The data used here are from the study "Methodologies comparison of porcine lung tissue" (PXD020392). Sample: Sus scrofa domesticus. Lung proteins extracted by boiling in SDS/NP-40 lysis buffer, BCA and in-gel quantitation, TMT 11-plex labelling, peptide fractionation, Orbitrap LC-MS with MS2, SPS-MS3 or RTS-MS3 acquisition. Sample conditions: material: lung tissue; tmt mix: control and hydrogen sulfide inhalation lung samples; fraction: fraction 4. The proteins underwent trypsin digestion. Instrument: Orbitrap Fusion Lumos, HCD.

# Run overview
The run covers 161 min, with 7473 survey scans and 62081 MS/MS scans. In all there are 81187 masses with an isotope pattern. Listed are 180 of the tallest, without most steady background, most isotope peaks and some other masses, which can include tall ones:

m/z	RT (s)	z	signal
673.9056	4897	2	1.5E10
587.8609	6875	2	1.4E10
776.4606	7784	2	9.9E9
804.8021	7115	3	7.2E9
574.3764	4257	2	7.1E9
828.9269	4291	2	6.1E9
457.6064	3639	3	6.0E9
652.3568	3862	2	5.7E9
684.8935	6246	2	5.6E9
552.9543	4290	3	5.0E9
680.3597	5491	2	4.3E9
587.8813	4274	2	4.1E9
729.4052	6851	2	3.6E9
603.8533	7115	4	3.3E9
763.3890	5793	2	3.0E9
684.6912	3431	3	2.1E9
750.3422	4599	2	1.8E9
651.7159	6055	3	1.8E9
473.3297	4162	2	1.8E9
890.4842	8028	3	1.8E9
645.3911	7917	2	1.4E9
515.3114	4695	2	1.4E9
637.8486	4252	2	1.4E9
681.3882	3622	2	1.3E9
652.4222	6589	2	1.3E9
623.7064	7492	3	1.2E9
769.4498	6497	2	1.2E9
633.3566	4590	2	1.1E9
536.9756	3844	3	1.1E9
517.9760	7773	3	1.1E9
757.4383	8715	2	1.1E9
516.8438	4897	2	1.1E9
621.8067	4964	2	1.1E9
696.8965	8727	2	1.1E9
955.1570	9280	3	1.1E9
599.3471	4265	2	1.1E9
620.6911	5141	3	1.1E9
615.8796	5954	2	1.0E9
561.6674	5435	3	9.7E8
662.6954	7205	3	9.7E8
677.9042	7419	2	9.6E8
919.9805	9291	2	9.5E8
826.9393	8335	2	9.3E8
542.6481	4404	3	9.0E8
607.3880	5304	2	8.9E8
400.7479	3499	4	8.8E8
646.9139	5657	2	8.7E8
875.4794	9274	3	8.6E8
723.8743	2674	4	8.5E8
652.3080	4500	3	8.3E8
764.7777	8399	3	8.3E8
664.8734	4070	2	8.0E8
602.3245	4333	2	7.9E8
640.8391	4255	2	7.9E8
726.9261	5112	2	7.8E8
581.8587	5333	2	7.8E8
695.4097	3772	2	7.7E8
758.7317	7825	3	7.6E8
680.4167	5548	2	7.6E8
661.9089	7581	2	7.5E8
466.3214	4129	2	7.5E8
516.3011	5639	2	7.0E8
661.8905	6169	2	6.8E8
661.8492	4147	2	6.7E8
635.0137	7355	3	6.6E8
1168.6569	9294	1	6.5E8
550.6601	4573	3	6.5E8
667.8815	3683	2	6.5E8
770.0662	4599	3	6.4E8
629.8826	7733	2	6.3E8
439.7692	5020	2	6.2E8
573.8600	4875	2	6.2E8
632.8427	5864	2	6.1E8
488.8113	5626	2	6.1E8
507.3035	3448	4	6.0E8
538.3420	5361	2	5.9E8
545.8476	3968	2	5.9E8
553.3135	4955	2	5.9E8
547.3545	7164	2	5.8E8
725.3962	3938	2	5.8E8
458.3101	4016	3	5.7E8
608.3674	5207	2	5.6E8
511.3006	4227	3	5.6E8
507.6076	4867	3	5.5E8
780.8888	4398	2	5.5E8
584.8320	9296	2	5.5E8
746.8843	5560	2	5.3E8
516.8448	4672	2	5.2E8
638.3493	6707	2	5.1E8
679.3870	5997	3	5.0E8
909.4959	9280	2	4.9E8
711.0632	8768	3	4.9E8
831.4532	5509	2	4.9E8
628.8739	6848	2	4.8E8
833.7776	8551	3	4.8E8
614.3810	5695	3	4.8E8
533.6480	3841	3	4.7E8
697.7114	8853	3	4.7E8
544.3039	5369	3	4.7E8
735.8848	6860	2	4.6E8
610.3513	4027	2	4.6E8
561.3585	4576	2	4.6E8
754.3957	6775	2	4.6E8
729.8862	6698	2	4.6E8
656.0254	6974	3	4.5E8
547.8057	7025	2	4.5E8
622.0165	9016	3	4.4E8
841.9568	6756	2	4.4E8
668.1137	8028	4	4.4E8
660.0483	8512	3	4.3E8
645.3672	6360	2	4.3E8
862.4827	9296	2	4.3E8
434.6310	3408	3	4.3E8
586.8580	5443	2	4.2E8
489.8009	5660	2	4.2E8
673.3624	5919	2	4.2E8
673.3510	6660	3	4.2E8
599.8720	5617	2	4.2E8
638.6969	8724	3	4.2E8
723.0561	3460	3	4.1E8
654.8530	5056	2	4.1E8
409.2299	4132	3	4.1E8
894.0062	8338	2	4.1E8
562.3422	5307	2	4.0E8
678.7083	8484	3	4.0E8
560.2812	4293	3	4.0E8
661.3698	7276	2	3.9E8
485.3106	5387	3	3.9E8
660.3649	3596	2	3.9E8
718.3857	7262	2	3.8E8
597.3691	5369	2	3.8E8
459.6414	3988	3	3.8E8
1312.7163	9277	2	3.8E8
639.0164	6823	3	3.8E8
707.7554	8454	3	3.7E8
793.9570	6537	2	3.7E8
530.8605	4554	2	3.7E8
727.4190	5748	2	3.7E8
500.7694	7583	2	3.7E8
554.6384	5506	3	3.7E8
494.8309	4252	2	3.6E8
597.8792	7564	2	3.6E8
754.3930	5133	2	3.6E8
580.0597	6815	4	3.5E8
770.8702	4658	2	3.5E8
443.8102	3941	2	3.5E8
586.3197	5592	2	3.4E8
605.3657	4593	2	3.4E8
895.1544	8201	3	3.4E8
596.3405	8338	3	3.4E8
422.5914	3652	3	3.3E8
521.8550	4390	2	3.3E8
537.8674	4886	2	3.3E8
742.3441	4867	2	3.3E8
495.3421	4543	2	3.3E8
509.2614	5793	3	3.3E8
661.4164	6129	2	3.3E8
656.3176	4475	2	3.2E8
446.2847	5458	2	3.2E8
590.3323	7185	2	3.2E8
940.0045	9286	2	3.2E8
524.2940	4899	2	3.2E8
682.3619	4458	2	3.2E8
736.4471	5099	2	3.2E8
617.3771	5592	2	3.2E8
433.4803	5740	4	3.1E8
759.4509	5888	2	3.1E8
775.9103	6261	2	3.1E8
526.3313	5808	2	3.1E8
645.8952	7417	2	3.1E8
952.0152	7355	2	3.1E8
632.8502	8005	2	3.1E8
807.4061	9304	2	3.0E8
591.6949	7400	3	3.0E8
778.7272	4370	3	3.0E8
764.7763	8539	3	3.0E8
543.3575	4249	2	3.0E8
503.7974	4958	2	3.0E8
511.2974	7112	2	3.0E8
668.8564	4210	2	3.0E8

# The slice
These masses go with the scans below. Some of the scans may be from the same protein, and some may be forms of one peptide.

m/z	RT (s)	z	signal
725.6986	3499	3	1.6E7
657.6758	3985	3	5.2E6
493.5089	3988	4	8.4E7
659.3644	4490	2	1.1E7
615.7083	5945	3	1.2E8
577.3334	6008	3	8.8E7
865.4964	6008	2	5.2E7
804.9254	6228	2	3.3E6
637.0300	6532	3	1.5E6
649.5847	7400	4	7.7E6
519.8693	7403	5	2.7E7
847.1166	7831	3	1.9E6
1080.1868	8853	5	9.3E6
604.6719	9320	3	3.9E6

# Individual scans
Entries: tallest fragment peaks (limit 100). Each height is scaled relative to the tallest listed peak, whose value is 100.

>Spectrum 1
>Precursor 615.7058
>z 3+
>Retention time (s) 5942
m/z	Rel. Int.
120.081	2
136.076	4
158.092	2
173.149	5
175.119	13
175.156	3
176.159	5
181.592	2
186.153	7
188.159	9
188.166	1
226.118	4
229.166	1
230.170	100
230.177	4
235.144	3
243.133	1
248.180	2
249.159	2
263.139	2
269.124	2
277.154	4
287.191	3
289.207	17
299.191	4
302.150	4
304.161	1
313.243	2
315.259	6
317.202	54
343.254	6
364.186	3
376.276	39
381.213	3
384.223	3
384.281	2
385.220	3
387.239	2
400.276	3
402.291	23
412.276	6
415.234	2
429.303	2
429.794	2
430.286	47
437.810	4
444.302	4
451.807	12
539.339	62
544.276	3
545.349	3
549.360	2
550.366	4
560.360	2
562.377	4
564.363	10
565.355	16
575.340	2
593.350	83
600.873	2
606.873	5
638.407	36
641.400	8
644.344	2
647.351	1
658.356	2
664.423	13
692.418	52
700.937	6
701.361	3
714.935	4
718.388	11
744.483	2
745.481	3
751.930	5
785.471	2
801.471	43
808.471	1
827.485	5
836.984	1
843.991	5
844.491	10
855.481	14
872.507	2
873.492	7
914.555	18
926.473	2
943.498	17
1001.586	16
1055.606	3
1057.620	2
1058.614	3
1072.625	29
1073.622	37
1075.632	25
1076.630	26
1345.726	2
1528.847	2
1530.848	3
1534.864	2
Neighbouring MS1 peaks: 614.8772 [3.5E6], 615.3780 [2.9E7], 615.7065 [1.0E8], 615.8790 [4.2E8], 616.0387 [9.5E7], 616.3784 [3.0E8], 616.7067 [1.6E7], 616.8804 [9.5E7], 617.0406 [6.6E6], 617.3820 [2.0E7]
Suggested sequence: (+229.16)-ITTK(+229.16)PQPGFLER
Est. probability: 0.90
Source protein: Transmembrane protein 43 (TMEM43, A0A481D3P3)
Fragment matches:
immonium F: 120.081
y1-NH3: 158.092
y1: 175.119
intact tag: 230.170
y2: 304.161
a1: 315.259
b1: 343.254
b2: 444.302
b4++: 451.807
b3: 545.349
b6++: 564.363
b8++: 641.400
y6-NH3: 701.361
b9++: 714.935
y6: 718.388
y11++: 751.930
b11-NH3++: 827.485
y8-NH3: 926.473
y8: 943.498

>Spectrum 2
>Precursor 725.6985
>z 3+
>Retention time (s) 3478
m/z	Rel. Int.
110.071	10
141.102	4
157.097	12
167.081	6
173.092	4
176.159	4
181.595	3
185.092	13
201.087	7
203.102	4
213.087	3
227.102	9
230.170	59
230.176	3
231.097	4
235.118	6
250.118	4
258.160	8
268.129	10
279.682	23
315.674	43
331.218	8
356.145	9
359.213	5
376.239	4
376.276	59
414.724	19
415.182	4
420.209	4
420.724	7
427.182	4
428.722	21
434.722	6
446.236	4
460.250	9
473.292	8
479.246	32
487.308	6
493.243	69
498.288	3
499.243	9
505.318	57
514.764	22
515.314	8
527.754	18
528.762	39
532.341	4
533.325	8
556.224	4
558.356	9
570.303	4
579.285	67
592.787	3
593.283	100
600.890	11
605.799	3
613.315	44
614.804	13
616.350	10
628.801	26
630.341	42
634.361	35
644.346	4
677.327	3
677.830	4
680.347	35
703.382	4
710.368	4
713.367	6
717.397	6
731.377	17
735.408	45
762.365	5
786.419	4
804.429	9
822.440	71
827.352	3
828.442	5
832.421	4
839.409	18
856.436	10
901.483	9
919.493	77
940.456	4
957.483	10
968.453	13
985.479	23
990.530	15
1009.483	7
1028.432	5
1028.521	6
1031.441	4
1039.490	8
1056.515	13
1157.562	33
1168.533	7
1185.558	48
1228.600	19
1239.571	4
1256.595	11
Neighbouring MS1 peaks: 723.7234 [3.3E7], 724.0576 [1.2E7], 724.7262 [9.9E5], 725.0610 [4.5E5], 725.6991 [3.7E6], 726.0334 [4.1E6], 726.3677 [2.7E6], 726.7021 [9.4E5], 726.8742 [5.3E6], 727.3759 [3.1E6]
Suggested sequence: (+229.16)-ERDPEEAEAPSTEEK(+229.16)
Est. probability: 0.99
Source protein: m7GpppX diphosphatase (DCPS, Q8MIZ3)
Fragment matches:
internal-PS-CO: 157.097
internal-PS-H2O: 167.081
internal-EA-CO: 173.092
internal-PS: 185.092
internal-EA: 201.087
internal-TE-CO: 203.102
internal-DP: 213.087
internal-PE: 227.102
intact tag: 230.170
internal-TE: 231.097
b2++: 258.160
b3++: 315.674
a1: 331.218
internal-PEE: 356.145
b1: 359.213
y1: 376.276
internal-PSTE: 415.182
b5-NH3++: 420.209
internal-PEEA: 427.182
b5++: 428.722
y6++: 460.250
y2-H2O: 487.308
b6++: 493.243
b2-NH3: 498.288
y2: 505.318
b2: 515.314
b7++: 528.762
internal-PEEAE: 556.224
b8++: 593.283
b3-NH3: 613.315
y3-H2O: 616.350
b9++: 628.801
b3: 630.341
y3: 634.361
b10++: 677.327
b10++ isotope: 677.830
b4-NH3: 710.368
y4-H2O: 717.397
y4: 735.408
b12-H2O++: 762.365
y5-H2O: 804.429
y5: 822.440
a5: 828.442
b5-NH3: 839.409
b5: 856.436
y6-H2O: 901.483
y6: 919.493
a6: 957.483
b6-NH3: 968.453
b6: 985.479
y7: 990.530
a7: 1028.521
b7-NH3: 1039.490
b7: 1056.515
a8: 1157.562
b8-NH3: 1168.533
b8: 1185.558
a9: 1228.600
b9-NH3: 1239.571
b9: 1256.595
Probably co-isolated: (+229.16)-TPESSHEGLITDPHSPSR (3+, m/z 726.03): y4 446.236, b4 644.346, y6 680.347, b5 731.377

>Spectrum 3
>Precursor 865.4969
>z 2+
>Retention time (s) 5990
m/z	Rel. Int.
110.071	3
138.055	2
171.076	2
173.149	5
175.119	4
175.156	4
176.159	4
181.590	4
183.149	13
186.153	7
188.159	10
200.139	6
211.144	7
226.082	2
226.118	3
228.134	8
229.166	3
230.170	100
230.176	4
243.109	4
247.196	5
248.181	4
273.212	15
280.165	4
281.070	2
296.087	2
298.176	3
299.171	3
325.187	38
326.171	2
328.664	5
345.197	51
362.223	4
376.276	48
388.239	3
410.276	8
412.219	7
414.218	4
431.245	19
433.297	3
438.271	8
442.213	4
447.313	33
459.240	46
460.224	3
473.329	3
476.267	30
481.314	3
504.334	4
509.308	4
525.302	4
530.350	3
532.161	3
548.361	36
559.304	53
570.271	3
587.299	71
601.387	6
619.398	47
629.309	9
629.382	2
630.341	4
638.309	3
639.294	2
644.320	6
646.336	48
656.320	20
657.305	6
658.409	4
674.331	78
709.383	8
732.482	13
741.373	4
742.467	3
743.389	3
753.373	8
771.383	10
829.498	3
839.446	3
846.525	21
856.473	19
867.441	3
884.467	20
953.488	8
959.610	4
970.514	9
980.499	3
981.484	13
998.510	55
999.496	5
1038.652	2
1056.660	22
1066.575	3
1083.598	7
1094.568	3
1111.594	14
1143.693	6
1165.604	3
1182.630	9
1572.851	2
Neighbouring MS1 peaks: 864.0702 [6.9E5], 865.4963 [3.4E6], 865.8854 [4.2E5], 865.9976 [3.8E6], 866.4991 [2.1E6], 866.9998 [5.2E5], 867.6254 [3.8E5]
Suggested sequence: (+229.16)-DNQSPINIATAK(+229.16)
Est. probability: 0.99
Source protein: Carbonic anhydrase 4 (CA4, A0A8D1G474)
Fragment matches:
internal-PI-CO: 183.149
internal-IN-CO: 200.139
internal-PI: 211.144
internal-IN: 228.134
intact tag: 230.170
internal-NQ: 243.109
internal-SPI-H2O: 280.165
internal-SPI: 298.176
internal-NIA: 299.171
internal-PIN: 325.187
b1: 345.197
y1: 376.276
internal-SPIN: 412.219
a2: 431.245
internal-PINI: 438.271
b2-NH3: 442.213
y2: 447.313
b2: 459.240
internal-PINIA: 509.308
y3-H2O: 530.350
y3: 548.361
a3: 559.304
b3-NH3: 570.271
b3: 587.299
y4-H2O: 601.387
y4: 619.398
a4: 646.336
b4-H2O: 656.320
b4-NH3: 657.305
b4: 674.331
y5: 732.482
a5: 743.389
b5-H2O: 753.373
b5: 771.383
y6-NH3: 829.498
y6: 846.525
a6: 856.473
b6-NH3: 867.441
b6: 884.467
y7: 959.610
a7: 970.514
b7-H2O: 980.499
b7-NH3: 981.484
b7: 998.510
y8-H2O: 1038.652
y8: 1056.660
a8: 1083.598
b8-NH3: 1094.568
b8: 1111.594
y9: 1143.693
b9-NH3: 1165.604
b9: 1182.630

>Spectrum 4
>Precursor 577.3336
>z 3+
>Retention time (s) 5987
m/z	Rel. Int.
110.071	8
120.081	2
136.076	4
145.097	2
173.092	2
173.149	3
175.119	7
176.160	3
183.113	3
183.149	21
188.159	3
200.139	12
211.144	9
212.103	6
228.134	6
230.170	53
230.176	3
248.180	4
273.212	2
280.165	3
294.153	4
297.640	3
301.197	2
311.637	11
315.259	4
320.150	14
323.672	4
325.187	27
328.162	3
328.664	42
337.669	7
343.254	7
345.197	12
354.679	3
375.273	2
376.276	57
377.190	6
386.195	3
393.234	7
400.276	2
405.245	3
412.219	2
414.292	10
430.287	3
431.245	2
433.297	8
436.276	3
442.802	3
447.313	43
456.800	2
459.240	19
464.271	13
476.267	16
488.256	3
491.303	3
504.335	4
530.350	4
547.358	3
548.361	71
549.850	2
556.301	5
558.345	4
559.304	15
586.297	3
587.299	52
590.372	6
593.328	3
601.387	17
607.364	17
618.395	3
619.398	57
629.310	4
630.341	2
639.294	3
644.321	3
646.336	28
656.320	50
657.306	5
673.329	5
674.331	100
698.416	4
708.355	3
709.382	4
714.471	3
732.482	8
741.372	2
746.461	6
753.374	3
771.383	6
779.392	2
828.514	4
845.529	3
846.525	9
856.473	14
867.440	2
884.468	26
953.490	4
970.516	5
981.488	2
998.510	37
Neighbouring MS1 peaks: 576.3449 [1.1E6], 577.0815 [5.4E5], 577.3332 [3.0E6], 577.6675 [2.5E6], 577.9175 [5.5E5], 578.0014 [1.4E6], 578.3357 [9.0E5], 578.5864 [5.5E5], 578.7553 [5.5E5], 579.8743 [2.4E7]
The same neutral mass as scan 3, at another charge and at about the same time. Shared peaks include scan 3's b6, b7, y1, y2, y3, y4, y5 and y6.
Suggested sequence: (+229.16)-DNQSPINIATAK(+229.16)
Est. probability: 0.99
Source protein: Carbonic anhydrase 4 (CA4, A0A8D1G474)
Fragment matches:
internal-AT-CO: 145.097
internal-AT: 173.092
internal-PI-CO: 183.149
internal-IN-CO: 200.139
internal-PI: 211.144
internal-IN: 228.134
intact tag: 230.170
y4-H2O++: 301.197
internal-PIN: 325.187
b1: 345.197
y1: 376.276
internal-SPIN: 412.219
y2-NH3: 430.287
a2: 431.245
y2: 447.313
b2: 459.240
y3-H2O: 530.350
y3: 548.361
a3: 559.304
b3: 587.299
y4-H2O: 601.387
y4: 619.398
a4: 646.336
b4-H2O: 656.320
b4-NH3: 657.306
b4: 674.331
y5-H2O: 714.471
y5: 732.482
b5-H2O: 753.374
b5: 771.383
y6-H2O: 828.514
y6: 846.525
a6: 856.473
b6-NH3: 867.440
b6: 884.468
a7: 970.516
b7-NH3: 981.488
b7: 998.510

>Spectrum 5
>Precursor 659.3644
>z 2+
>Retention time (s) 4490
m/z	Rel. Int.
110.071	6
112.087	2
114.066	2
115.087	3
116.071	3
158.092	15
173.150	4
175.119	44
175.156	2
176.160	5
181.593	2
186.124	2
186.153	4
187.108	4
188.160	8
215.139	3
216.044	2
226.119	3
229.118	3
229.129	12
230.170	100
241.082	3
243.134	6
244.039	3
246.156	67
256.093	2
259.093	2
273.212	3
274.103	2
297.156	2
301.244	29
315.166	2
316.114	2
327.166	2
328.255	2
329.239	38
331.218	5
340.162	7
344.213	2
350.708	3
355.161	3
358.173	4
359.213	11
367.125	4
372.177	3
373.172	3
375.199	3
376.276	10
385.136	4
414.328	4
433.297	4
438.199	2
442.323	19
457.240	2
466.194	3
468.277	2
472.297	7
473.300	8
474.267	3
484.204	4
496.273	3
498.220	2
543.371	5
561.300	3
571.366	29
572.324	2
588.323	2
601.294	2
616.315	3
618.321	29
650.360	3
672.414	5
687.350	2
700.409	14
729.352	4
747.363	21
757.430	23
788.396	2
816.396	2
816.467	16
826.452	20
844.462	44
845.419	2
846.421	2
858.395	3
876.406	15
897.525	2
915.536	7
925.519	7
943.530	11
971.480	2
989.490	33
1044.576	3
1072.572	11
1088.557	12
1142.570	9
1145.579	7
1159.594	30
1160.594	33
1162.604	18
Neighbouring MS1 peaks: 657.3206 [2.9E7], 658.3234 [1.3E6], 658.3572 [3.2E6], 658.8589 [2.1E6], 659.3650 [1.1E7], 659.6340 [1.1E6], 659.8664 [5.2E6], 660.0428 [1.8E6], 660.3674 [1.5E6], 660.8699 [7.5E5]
Suggested sequence: (+229.16)-VLEEGSVEAR
Est. probability: 0.99
Source protein: Coiled-coil domain containing 124 (CCDC124, A0A4X1UC85)
Fragment matches:
immonium R-NH3: 112.087
y1-NH3: 158.092
y1: 175.119
internal-SV: 187.108
internal-LE-CO: 215.139
internal-VE: 229.118
y2-NH3: 229.129
intact tag: 230.170
internal-EE-H2O: 241.082
internal-LE: 243.134
y2: 246.156
internal-EGS-H2O: 256.093
internal-EE: 259.093
internal-EGS: 274.103
a1: 301.244
internal-EEG: 316.114
b1: 329.239
y3-NH3: 358.173
internal-LEE: 372.177
internal-EGSV: 373.172
y3: 375.199
a2: 414.328
b2: 442.323
y4-NH3: 457.240
y4: 474.267
a3: 543.371
y5: 561.300
b3: 571.366
y6-NH3: 601.294
y6: 618.321
precursor-H2O++: 650.360
a4: 672.414
b4: 700.409
y7-H2O: 729.352
y7: 747.363
b5: 757.430
a6: 816.467
b6-H2O: 826.452
b6: 844.462
y8-H2O: 858.395
y8: 876.406
a7: 915.536
b7-H2O: 925.519
b7: 943.530
y9-H2O: 971.480
y9: 989.490
a8: 1044.576
b8: 1072.572

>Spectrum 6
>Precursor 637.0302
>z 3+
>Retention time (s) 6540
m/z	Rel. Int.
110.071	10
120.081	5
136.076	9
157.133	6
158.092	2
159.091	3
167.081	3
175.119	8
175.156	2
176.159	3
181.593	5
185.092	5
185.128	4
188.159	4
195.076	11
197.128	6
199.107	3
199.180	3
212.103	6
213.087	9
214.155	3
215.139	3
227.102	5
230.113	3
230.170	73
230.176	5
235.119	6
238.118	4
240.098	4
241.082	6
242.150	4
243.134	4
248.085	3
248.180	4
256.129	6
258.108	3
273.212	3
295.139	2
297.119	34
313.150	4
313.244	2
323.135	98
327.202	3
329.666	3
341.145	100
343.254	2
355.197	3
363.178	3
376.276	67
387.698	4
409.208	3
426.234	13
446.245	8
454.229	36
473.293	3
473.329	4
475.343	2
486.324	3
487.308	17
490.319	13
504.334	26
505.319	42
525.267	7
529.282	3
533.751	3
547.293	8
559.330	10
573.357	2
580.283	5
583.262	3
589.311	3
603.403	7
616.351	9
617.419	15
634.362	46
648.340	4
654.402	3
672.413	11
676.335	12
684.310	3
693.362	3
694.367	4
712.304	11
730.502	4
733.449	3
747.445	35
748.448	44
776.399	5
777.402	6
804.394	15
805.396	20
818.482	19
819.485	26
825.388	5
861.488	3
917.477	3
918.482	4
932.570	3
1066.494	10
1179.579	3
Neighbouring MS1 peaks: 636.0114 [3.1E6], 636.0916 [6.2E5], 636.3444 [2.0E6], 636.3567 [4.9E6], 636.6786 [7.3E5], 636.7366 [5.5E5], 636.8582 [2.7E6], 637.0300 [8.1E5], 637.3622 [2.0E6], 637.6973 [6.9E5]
Suggested sequence: no confident match
Seems to contain ions of: (+229.16)-SETEQLQEELNK(+229.16) (3+, m/z 636.01): y1 376.276, b2 446.245, y2 490.319, b3 547.293, y3 603.403, b4 676.335, b5 804.394, y5 861.488, b6 917.477

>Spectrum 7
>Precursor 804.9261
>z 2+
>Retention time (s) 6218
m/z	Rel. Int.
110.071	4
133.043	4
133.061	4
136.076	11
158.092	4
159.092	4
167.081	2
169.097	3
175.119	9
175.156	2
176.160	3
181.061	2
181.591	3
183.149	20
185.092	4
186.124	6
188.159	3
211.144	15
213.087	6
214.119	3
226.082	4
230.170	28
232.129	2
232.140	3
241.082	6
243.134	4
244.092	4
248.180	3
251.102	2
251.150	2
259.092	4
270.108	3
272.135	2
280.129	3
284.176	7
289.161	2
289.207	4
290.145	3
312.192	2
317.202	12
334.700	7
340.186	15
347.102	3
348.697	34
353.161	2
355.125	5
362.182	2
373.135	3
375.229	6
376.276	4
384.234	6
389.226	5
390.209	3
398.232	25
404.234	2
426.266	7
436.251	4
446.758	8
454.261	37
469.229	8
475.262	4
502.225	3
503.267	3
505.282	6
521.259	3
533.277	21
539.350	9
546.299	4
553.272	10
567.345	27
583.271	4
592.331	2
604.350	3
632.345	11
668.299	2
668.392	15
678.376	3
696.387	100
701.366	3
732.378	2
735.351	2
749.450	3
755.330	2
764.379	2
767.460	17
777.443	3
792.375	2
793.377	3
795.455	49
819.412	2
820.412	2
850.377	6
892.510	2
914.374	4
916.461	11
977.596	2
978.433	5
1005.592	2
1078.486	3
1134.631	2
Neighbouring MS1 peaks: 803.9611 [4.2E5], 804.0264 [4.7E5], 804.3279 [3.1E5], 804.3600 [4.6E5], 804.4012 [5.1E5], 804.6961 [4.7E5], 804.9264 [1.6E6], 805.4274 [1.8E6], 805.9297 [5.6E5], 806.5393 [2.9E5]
Suggested sequence: (+229.16)-SHLEVPLEENVN
Est. probability: 0.99
Source protein: Coiled-coil domain containing 124 (CCDC124, A0A4X1UC85)
Fragment matches:
immonium H: 110.071
y1: 133.061
y2-H2O: 214.119
intact tag: 230.170
y2: 232.129
a1: 289.207
b1: 317.202
internal-PLE: 340.186
internal-EEN-H2O: 355.125
internal-EEN: 373.135
a2: 426.266
b2-H2O: 436.251
b6++: 446.758
b2: 454.261
internal-PLEE: 469.229
a3: 539.350
b3: 567.345
internal-PLEEN: 583.271
b9++: 632.345
a4: 668.392
b4-H2O: 678.376
b4: 696.387
a5: 767.460
b5-H2O: 777.443
b5: 795.455
b6: 892.510
a7: 977.596
b7: 1005.592
b8: 1134.631

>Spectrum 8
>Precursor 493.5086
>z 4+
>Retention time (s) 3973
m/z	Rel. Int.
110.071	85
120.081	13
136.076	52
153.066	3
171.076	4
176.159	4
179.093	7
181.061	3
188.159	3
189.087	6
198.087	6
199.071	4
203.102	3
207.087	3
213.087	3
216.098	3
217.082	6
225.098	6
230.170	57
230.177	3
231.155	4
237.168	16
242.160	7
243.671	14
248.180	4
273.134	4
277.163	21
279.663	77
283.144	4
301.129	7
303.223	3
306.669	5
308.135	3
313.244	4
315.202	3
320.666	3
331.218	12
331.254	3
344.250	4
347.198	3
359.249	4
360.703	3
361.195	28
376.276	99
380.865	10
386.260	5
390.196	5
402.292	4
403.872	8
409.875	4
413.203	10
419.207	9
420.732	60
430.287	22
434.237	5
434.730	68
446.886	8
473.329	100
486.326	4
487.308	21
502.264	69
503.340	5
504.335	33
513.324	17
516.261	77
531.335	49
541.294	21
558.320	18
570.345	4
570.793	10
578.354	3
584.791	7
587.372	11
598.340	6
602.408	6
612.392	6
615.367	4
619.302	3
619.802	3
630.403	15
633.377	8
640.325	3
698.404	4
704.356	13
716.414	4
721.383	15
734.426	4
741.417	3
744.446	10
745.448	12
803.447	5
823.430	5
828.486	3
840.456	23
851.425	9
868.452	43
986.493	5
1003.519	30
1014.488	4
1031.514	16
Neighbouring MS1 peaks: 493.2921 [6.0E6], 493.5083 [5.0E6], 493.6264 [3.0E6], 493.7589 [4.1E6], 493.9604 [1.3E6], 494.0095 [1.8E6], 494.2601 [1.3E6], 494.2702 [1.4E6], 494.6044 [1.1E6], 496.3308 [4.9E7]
Suggested sequence: (+229.16)-RGDYFYHSENPK(+229.16)
Est. probability: 0.99
Source protein: Transmembrane protein 43 (TMEM43, A0A481D3P3)
Fragment matches:
immonium H: 110.071
immonium F: 120.081
immonium Y: 136.076
internal-SE-CO: 189.087
internal-SE-H2O: 199.071
internal-HS-H2O: 207.087
internal-SE: 217.082
internal-HS: 225.098
intact tag: 230.170
y2++: 237.168
internal-YH-CO: 273.134
b3++: 279.663
internal-YH: 301.129
y1-NH3: 359.249
b4++: 361.195
y1: 376.276
b7+++: 390.196
b8+++: 419.207
b5++: 434.730
y2: 473.329
b6++: 516.261
b3-NH3: 541.294
b3: 558.320
y3-NH3: 570.345
b7++: 584.791
y3: 587.372
b8-H2O++: 619.302
b8-H2O++ isotope: 619.802
y4-H2O: 698.404
b4-NH3: 704.356
y4: 716.414
b4: 721.383
y5: 803.447
a5: 840.456
b5-NH3: 851.425
b5: 868.452
a6: 1003.519
b6-NH3: 1014.488
b6: 1031.514
Probably co-isolated: (+229.16)-TVTVNTEQK(+229.16) (3+, m/z 493.29): b2 430.287, y2 504.335, b3 531.335, b4 630.403, y3 633.377, y4 734.426, b5 744.446

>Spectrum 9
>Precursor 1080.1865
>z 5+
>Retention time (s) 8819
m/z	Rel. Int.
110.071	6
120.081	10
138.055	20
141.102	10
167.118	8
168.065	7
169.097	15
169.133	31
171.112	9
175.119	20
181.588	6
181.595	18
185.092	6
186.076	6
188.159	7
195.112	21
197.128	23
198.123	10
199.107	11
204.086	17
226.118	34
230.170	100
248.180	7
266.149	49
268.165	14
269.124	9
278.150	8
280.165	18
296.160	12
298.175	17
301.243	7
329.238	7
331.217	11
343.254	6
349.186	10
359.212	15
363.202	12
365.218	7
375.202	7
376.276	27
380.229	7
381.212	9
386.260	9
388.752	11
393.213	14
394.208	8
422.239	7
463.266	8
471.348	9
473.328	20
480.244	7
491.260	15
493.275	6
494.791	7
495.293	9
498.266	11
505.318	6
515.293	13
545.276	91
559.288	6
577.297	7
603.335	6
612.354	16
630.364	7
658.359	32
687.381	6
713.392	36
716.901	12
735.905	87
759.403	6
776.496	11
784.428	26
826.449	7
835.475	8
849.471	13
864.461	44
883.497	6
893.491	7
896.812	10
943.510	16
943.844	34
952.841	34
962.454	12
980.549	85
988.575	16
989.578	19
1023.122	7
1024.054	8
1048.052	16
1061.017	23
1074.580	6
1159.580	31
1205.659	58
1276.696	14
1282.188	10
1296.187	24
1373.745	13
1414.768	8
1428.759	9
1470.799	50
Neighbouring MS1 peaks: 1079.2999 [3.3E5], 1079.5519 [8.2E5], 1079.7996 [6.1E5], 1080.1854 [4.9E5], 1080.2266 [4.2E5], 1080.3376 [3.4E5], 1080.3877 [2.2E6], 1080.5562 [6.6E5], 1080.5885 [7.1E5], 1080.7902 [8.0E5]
Suggested sequence: none found

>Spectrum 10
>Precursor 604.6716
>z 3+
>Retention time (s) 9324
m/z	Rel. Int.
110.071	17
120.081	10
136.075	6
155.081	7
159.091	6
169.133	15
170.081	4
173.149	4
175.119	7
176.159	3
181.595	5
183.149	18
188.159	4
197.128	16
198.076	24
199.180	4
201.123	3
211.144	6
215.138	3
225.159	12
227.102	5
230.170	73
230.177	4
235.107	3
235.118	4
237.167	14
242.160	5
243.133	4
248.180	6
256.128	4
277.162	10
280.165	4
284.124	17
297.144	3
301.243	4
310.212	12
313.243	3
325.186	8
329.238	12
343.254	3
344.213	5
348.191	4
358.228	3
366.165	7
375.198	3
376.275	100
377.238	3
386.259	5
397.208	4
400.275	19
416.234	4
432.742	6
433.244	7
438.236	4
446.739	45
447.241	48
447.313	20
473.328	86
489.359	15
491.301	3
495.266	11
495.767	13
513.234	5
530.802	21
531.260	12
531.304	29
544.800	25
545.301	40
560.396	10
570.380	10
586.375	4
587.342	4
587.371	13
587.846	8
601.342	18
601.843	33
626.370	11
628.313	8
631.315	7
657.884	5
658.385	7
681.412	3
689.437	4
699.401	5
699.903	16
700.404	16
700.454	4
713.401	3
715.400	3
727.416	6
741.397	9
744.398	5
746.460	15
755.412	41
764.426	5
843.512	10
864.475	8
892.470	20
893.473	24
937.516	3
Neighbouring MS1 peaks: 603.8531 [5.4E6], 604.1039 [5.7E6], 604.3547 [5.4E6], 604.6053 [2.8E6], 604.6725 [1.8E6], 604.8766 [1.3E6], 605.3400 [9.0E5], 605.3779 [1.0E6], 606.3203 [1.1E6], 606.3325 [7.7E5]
Suggested sequence: (+229.16)-ADDPLLTLLQEAQR
Est. probability: 0.90
Source protein: m7GpppX diphosphatase (DCPS, Q8MIZ3)
Fragment matches:
y1: 175.119
intact tag: 230.170
b2: 416.234
b3: 531.260
b4: 628.313
y5: 631.315
a5: 713.401
b5: 741.397
y6: 744.398
b7-H2O: 937.516
Probably co-isolated: (+229.16)-VAPEEHPVLLTEAPLNPK(+229.16) (4+, m/z 603.85): y1 376.275, b2 400.275, y2 473.328, y3 587.371, b4 626.370, y4 700.454, b5 755.412, b6 892.470

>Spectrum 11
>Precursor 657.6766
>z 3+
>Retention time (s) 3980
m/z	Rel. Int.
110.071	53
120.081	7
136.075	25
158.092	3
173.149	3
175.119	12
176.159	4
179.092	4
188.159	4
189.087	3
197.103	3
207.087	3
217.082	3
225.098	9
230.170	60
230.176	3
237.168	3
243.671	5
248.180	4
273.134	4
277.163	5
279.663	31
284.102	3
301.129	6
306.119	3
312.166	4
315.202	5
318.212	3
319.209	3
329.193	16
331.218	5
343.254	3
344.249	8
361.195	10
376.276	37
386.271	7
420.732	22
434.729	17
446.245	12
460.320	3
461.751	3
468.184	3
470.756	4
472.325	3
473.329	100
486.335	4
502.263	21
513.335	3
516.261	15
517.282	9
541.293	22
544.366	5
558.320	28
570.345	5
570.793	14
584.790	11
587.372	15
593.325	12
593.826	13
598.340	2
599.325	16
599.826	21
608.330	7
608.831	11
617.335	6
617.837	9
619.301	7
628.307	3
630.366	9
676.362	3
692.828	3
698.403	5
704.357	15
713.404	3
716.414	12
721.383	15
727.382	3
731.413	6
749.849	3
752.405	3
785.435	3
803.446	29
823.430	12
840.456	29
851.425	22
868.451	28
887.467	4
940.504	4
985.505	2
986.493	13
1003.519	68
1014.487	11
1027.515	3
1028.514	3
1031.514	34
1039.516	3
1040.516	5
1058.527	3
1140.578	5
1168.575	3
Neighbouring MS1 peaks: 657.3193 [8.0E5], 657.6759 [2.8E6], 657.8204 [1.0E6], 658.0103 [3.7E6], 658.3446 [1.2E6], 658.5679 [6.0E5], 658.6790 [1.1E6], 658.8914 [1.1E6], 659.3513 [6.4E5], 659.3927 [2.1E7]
Same neutral mass as scan 8, at another charge and at about the same time. Recurring here: that scan's b6++, b7++, y1, y2, y2++, y3, y4 and y5.
Suggested sequence: (+229.16)-RGDYFYHSENPK(+229.16)
Est. probability: 0.99
Source protein: Transmembrane protein 43 (TMEM43, A0A481D3P3)
Fragment matches:
immonium H: 110.071
immonium F: 120.081
immonium Y: 136.075
internal-SE-CO: 189.087
internal-HS-CO: 197.103
internal-HS-H2O: 207.087
internal-SE: 217.082
internal-HS: 225.098
intact tag: 230.170
y2++: 237.168
internal-YH-CO: 273.134
b3++: 279.663
internal-YH: 301.129
b4++: 361.195
y1: 376.276
b1: 386.271
b5++: 434.729
y6-H2O++: 461.751
internal-HSEN: 468.184
y6++: 470.756
y2: 473.329
b6++: 516.261
b3-NH3: 541.293
b3: 558.320
y3-NH3: 570.345
b7++: 584.790
y3: 587.372
b8-H2O++: 619.301
b8++: 628.307
b9++: 692.828
y4-H2O: 698.403
b4-NH3: 704.357
y4: 716.414
b4: 721.383
b10++: 749.849
y5-H2O: 785.435
y5: 803.446
a5: 840.456
b5-NH3: 851.425
b5: 868.451
y6: 940.504
a6: 1003.519
b6-NH3: 1014.487
b6: 1031.514
a7: 1140.578
b7: 1168.575

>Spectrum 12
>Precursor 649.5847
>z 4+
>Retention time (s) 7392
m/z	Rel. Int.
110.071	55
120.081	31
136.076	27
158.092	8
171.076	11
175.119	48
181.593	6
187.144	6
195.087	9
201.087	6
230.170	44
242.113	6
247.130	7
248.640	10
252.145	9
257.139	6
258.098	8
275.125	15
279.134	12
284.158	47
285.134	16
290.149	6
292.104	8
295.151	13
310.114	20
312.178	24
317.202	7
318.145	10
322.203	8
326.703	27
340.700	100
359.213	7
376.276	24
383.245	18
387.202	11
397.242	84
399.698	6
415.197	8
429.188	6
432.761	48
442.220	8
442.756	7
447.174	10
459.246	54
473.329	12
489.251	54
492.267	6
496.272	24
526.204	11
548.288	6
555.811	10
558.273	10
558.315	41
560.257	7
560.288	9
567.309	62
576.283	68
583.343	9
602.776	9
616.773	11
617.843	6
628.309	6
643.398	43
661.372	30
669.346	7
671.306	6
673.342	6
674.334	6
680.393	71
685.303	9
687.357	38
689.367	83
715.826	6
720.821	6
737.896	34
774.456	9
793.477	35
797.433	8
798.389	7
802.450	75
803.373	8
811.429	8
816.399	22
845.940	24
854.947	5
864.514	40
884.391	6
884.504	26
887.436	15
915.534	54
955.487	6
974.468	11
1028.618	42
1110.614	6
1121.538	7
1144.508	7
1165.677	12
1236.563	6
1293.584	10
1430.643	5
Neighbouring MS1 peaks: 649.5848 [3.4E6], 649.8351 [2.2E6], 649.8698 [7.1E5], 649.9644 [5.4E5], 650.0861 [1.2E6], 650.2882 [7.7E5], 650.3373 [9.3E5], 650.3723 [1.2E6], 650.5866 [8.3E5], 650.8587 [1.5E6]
Suggested sequence: (+229.16)-SGDSLLLLHHGDFSAEEVFHR
Est. probability: 0.99
Source protein: Transmembrane protein 43 (TMEM43, A0A481D3P3)
Fragment matches:
immonium H: 110.071
immonium F: 120.081
y1-NH3: 158.092
y1: 175.119
internal-HG: 195.087
internal-AE: 201.087
intact tag: 230.170
internal-HH-CO: 247.130
internal-FH-CO: 257.139
internal-HH: 275.125
internal-FH: 285.134
y2-NH3: 295.151
internal-HGD: 310.114
y2: 312.178
b1: 317.202
y6-H2O++: 399.698
y3-NH3: 442.220
internal-HHGD: 447.174
y3: 459.246
b3: 489.251
b12+++: 492.267
a4: 548.288
b4-H2O: 558.273
y4: 558.315
b4: 576.283
b9++: 583.343
a5: 661.372
y5-H2O: 669.346
y5: 687.357
b5: 689.367
y12++: 715.826
b12++: 737.896
a6: 774.456
y6-H2O: 798.389
b6: 802.450
b13++: 811.429
y6: 816.399
b14-H2O++: 845.940
b14++: 854.947
y7: 887.436
b7: 915.534
y8: 974.468
b8: 1028.618
y9: 1121.538
b9: 1165.677
y10: 1236.563
y11: 1293.584
y12: 1430.643

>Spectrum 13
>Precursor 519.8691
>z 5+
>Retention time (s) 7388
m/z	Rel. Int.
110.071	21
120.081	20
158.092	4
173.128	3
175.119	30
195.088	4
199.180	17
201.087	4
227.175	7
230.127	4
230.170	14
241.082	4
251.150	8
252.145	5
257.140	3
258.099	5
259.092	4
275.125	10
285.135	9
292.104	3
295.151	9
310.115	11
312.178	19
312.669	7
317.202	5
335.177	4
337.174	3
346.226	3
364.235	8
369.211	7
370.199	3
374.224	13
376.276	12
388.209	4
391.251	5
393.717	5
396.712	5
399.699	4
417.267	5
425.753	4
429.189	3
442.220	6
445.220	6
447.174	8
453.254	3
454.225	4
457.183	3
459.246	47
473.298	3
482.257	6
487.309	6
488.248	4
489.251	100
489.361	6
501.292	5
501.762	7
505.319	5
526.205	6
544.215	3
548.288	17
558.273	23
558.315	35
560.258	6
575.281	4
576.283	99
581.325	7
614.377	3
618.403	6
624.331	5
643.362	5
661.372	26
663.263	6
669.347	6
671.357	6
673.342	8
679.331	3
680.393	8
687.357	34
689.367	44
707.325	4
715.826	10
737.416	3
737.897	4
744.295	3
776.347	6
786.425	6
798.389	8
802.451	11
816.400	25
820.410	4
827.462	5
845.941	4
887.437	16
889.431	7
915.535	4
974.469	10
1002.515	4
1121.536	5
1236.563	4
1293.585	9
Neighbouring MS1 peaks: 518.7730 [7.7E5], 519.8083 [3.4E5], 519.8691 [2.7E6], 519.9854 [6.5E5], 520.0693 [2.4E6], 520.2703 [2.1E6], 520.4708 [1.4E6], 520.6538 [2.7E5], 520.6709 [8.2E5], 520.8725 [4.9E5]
The same neutral mass as scan 12, in a different charge state and at about the same time. Shared peaks include that scan's y5, y6, y7, y8, y9, y10, y11 and y12++.
Suggested sequence: (+229.16)-SGDSLLLLHHGDFSAEEVFHR
Est. probability: 0.99
Source protein: Transmembrane protein 43 (TMEM43, A0A481D3P3)
Fragment matches:
immonium H: 110.071
immonium F: 120.081
y1-NH3: 158.092
y1: 175.119
internal-HG: 195.088
internal-LL-CO: 199.180
internal-AE: 201.087
internal-LL: 227.175
y3++: 230.127
intact tag: 230.170
internal-EE-H2O: 241.082
internal-LH: 251.150
internal-FH-CO: 257.140
internal-EE: 259.092
internal-HH: 275.125
internal-FH: 285.135
y2-NH3: 295.151
internal-HGD: 310.115
y2: 312.178
b1: 317.202
y5-H2O++: 335.177
a2: 346.226
internal-LLH: 364.235
b2: 374.224
internal-LHH: 388.209
y6-H2O++: 399.699
y3-NH3: 442.220
internal-HHGD: 447.174
internal-HGDF: 457.183
y3: 459.246
b3: 489.251
internal-LLHH: 501.292
a4: 548.288
b4-H2O: 558.273
y4: 558.315
b4: 576.283
a5: 661.372
y5-H2O: 669.347
b5-H2O: 671.357
y5: 687.357
b5: 689.367
y12++: 715.826
b12++: 737.897
y6-H2O: 798.389
b6: 802.451
y6: 816.400
b14-H2O++: 845.941
y7: 887.437
b7: 915.535
y8: 974.469
y9: 1121.536
y10: 1236.563
y11: 1293.585

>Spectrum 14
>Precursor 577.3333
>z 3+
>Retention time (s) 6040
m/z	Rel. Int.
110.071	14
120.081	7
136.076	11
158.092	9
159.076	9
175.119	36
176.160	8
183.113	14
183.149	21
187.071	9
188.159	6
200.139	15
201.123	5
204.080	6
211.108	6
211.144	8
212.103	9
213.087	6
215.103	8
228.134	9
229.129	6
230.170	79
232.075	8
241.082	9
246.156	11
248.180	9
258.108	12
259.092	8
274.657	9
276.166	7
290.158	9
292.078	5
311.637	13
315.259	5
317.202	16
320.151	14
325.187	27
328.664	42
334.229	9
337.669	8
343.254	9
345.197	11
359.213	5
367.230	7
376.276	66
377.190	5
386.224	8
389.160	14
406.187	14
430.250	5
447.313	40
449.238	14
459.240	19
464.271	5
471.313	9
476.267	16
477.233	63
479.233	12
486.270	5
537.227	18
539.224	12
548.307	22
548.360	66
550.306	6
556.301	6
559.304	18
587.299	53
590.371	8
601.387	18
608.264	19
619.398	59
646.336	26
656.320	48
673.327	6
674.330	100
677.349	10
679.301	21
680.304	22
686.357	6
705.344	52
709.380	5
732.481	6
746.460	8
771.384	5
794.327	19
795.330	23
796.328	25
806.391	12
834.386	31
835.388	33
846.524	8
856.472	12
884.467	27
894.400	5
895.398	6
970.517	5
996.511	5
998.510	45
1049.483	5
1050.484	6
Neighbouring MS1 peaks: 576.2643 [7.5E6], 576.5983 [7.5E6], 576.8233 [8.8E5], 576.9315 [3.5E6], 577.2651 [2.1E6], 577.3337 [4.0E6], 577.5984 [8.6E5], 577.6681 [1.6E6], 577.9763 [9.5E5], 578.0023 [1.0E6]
Same precursor as scan 4. The peaks in common include that scan's b6, b7, y1, y2, y3, y4, y5 and y6.
Suggested sequence: (+229.16)-DNQSPINIATAK(+229.16)
Est. probability: 0.99
Source protein: Carbonic anhydrase 4 (CA4, A0A8D1G474)
Fragment matches:
intact tag: 230.170
a1: 317.202
internal-PIN: 325.187
b1: 345.197
y1: 376.276
y2: 447.313
b2: 459.240
y3: 548.360
a3: 559.304
b3: 587.299
y4-H2O: 601.387
y4: 619.398
a4: 646.336
b4-H2O: 656.320
b4: 674.330
y5: 732.481
b5: 771.384
y6: 846.524
a6: 856.472
b6: 884.467
a7: 970.517
b7: 998.510

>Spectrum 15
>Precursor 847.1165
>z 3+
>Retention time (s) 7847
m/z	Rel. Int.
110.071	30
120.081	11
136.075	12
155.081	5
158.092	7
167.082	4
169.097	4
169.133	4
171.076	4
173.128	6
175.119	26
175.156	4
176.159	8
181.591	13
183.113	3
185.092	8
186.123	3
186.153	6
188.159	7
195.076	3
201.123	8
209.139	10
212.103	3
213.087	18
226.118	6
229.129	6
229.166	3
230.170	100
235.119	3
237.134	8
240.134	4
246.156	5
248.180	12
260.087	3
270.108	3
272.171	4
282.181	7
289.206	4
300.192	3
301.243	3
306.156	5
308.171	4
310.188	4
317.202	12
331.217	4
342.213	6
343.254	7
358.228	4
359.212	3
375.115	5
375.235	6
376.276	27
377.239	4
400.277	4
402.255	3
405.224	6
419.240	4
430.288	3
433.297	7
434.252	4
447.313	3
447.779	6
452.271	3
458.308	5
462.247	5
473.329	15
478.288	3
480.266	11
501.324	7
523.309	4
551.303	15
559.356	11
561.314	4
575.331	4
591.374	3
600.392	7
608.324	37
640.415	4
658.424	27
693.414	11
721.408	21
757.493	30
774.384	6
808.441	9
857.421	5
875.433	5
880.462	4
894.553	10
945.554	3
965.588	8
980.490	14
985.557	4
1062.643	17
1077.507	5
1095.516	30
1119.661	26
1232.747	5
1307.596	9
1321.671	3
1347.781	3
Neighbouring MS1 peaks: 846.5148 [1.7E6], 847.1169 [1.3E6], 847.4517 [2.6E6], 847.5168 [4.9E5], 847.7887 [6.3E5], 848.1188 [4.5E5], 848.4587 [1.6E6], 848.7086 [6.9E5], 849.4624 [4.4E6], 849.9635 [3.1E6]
Suggested sequence: (+229.16)-SYAGLSGDDPDLGPAHVVTVIAR
Est. probability: 0.99
Source protein: Transmembrane protein 43 (TMEM43, A0A481D3P3)
Fragment matches:
immonium H: 110.071
immonium Y: 136.075
internal-GP: 155.081
y1-NH3: 158.092
internal-PA: 169.097
internal-LS-CO: 173.128
y1: 175.119
internal-LS-H2O: 183.113
internal-DP-CO: 185.092
internal-LS: 201.123
internal-HV-CO: 209.139
internal-DP: 213.087
internal-GPA: 226.118
y2-NH3: 229.129
intact tag: 230.170
internal-HV: 237.134
y2: 246.156
internal-SGD: 260.087
internal-VVT-H2O: 282.181
a1: 289.206
internal-VVT: 300.192
internal-PAH: 306.156
internal-AHV: 308.171
b1: 317.202
y3-NH3: 342.213
internal-SGDD: 375.115
internal-PAHV: 405.224
y8++: 447.779
a2: 452.271
y4: 458.308
b2: 480.266
a3: 523.309
b3: 551.303
y5: 559.356
b4: 608.324
y6-H2O: 640.415
y6: 658.424
a5: 693.414
b5: 721.408
y7: 757.493
b6: 808.441
y8: 894.553
y9: 965.588
b8: 980.490
y10: 1062.643
b9-H2O: 1077.507
b9: 1095.516
y11: 1119.661
y12: 1232.747
b11: 1307.596
y13: 1347.781

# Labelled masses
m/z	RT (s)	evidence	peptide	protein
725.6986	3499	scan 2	(+229.16)-ERDPEEAEAPSTEEK(+229.16)	DCPS
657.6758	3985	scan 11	(+229.16)-RGDYFYHSENPK(+229.16)	TMEM43
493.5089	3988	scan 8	(+229.16)-RGDYFYHSENPK(+229.16)	TMEM43
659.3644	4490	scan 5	(+229.16)-VLEEGSVEAR	CCDC124
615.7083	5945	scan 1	(+229.16)-ITTK(+229.16)PQPGFLER	TMEM43
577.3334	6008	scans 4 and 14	(+229.16)-DNQSPINIATAK(+229.16)	CA4
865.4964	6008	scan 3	(+229.16)-DNQSPINIATAK(+229.16)	CA4
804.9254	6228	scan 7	(+229.16)-SHLEVPLEENVN	CCDC124
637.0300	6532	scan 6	no label	-
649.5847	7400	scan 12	(+229.16)-SGDSLLLLHHGDFSAEEVFHR	TMEM43
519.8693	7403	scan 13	(+229.16)-SGDSLLLLHHGDFSAEEVFHR	TMEM43
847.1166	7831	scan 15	(+229.16)-SYAGLSGDDPDLGPAHVVTVIAR	TMEM43
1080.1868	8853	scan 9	no label	-
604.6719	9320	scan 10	(+229.16)-ADDPLLTLLQEAQR	DCPS

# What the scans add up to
- Scans 1, 8, 11, 12, 13 and 15: 4 peptides of Transmembrane protein 43 (TMEM43, A0A481D3P3). These scans cover residues 17-28, 221-232, 244-266 and 279-299 of its 400 residues.
- Scans 2 and 10: 2 peptides of m7GpppX diphosphatase (DCPS, Q8MIZ3). These scans cover residues 14-28 and 323-336 of its 337 residues.
- Scans 5 and 7: 2 peptides of Coiled-coil domain containing 124 (CCDC124, A0A4X1UC85). These scans cover residues 122-133 and 136-145 of its 253 residues.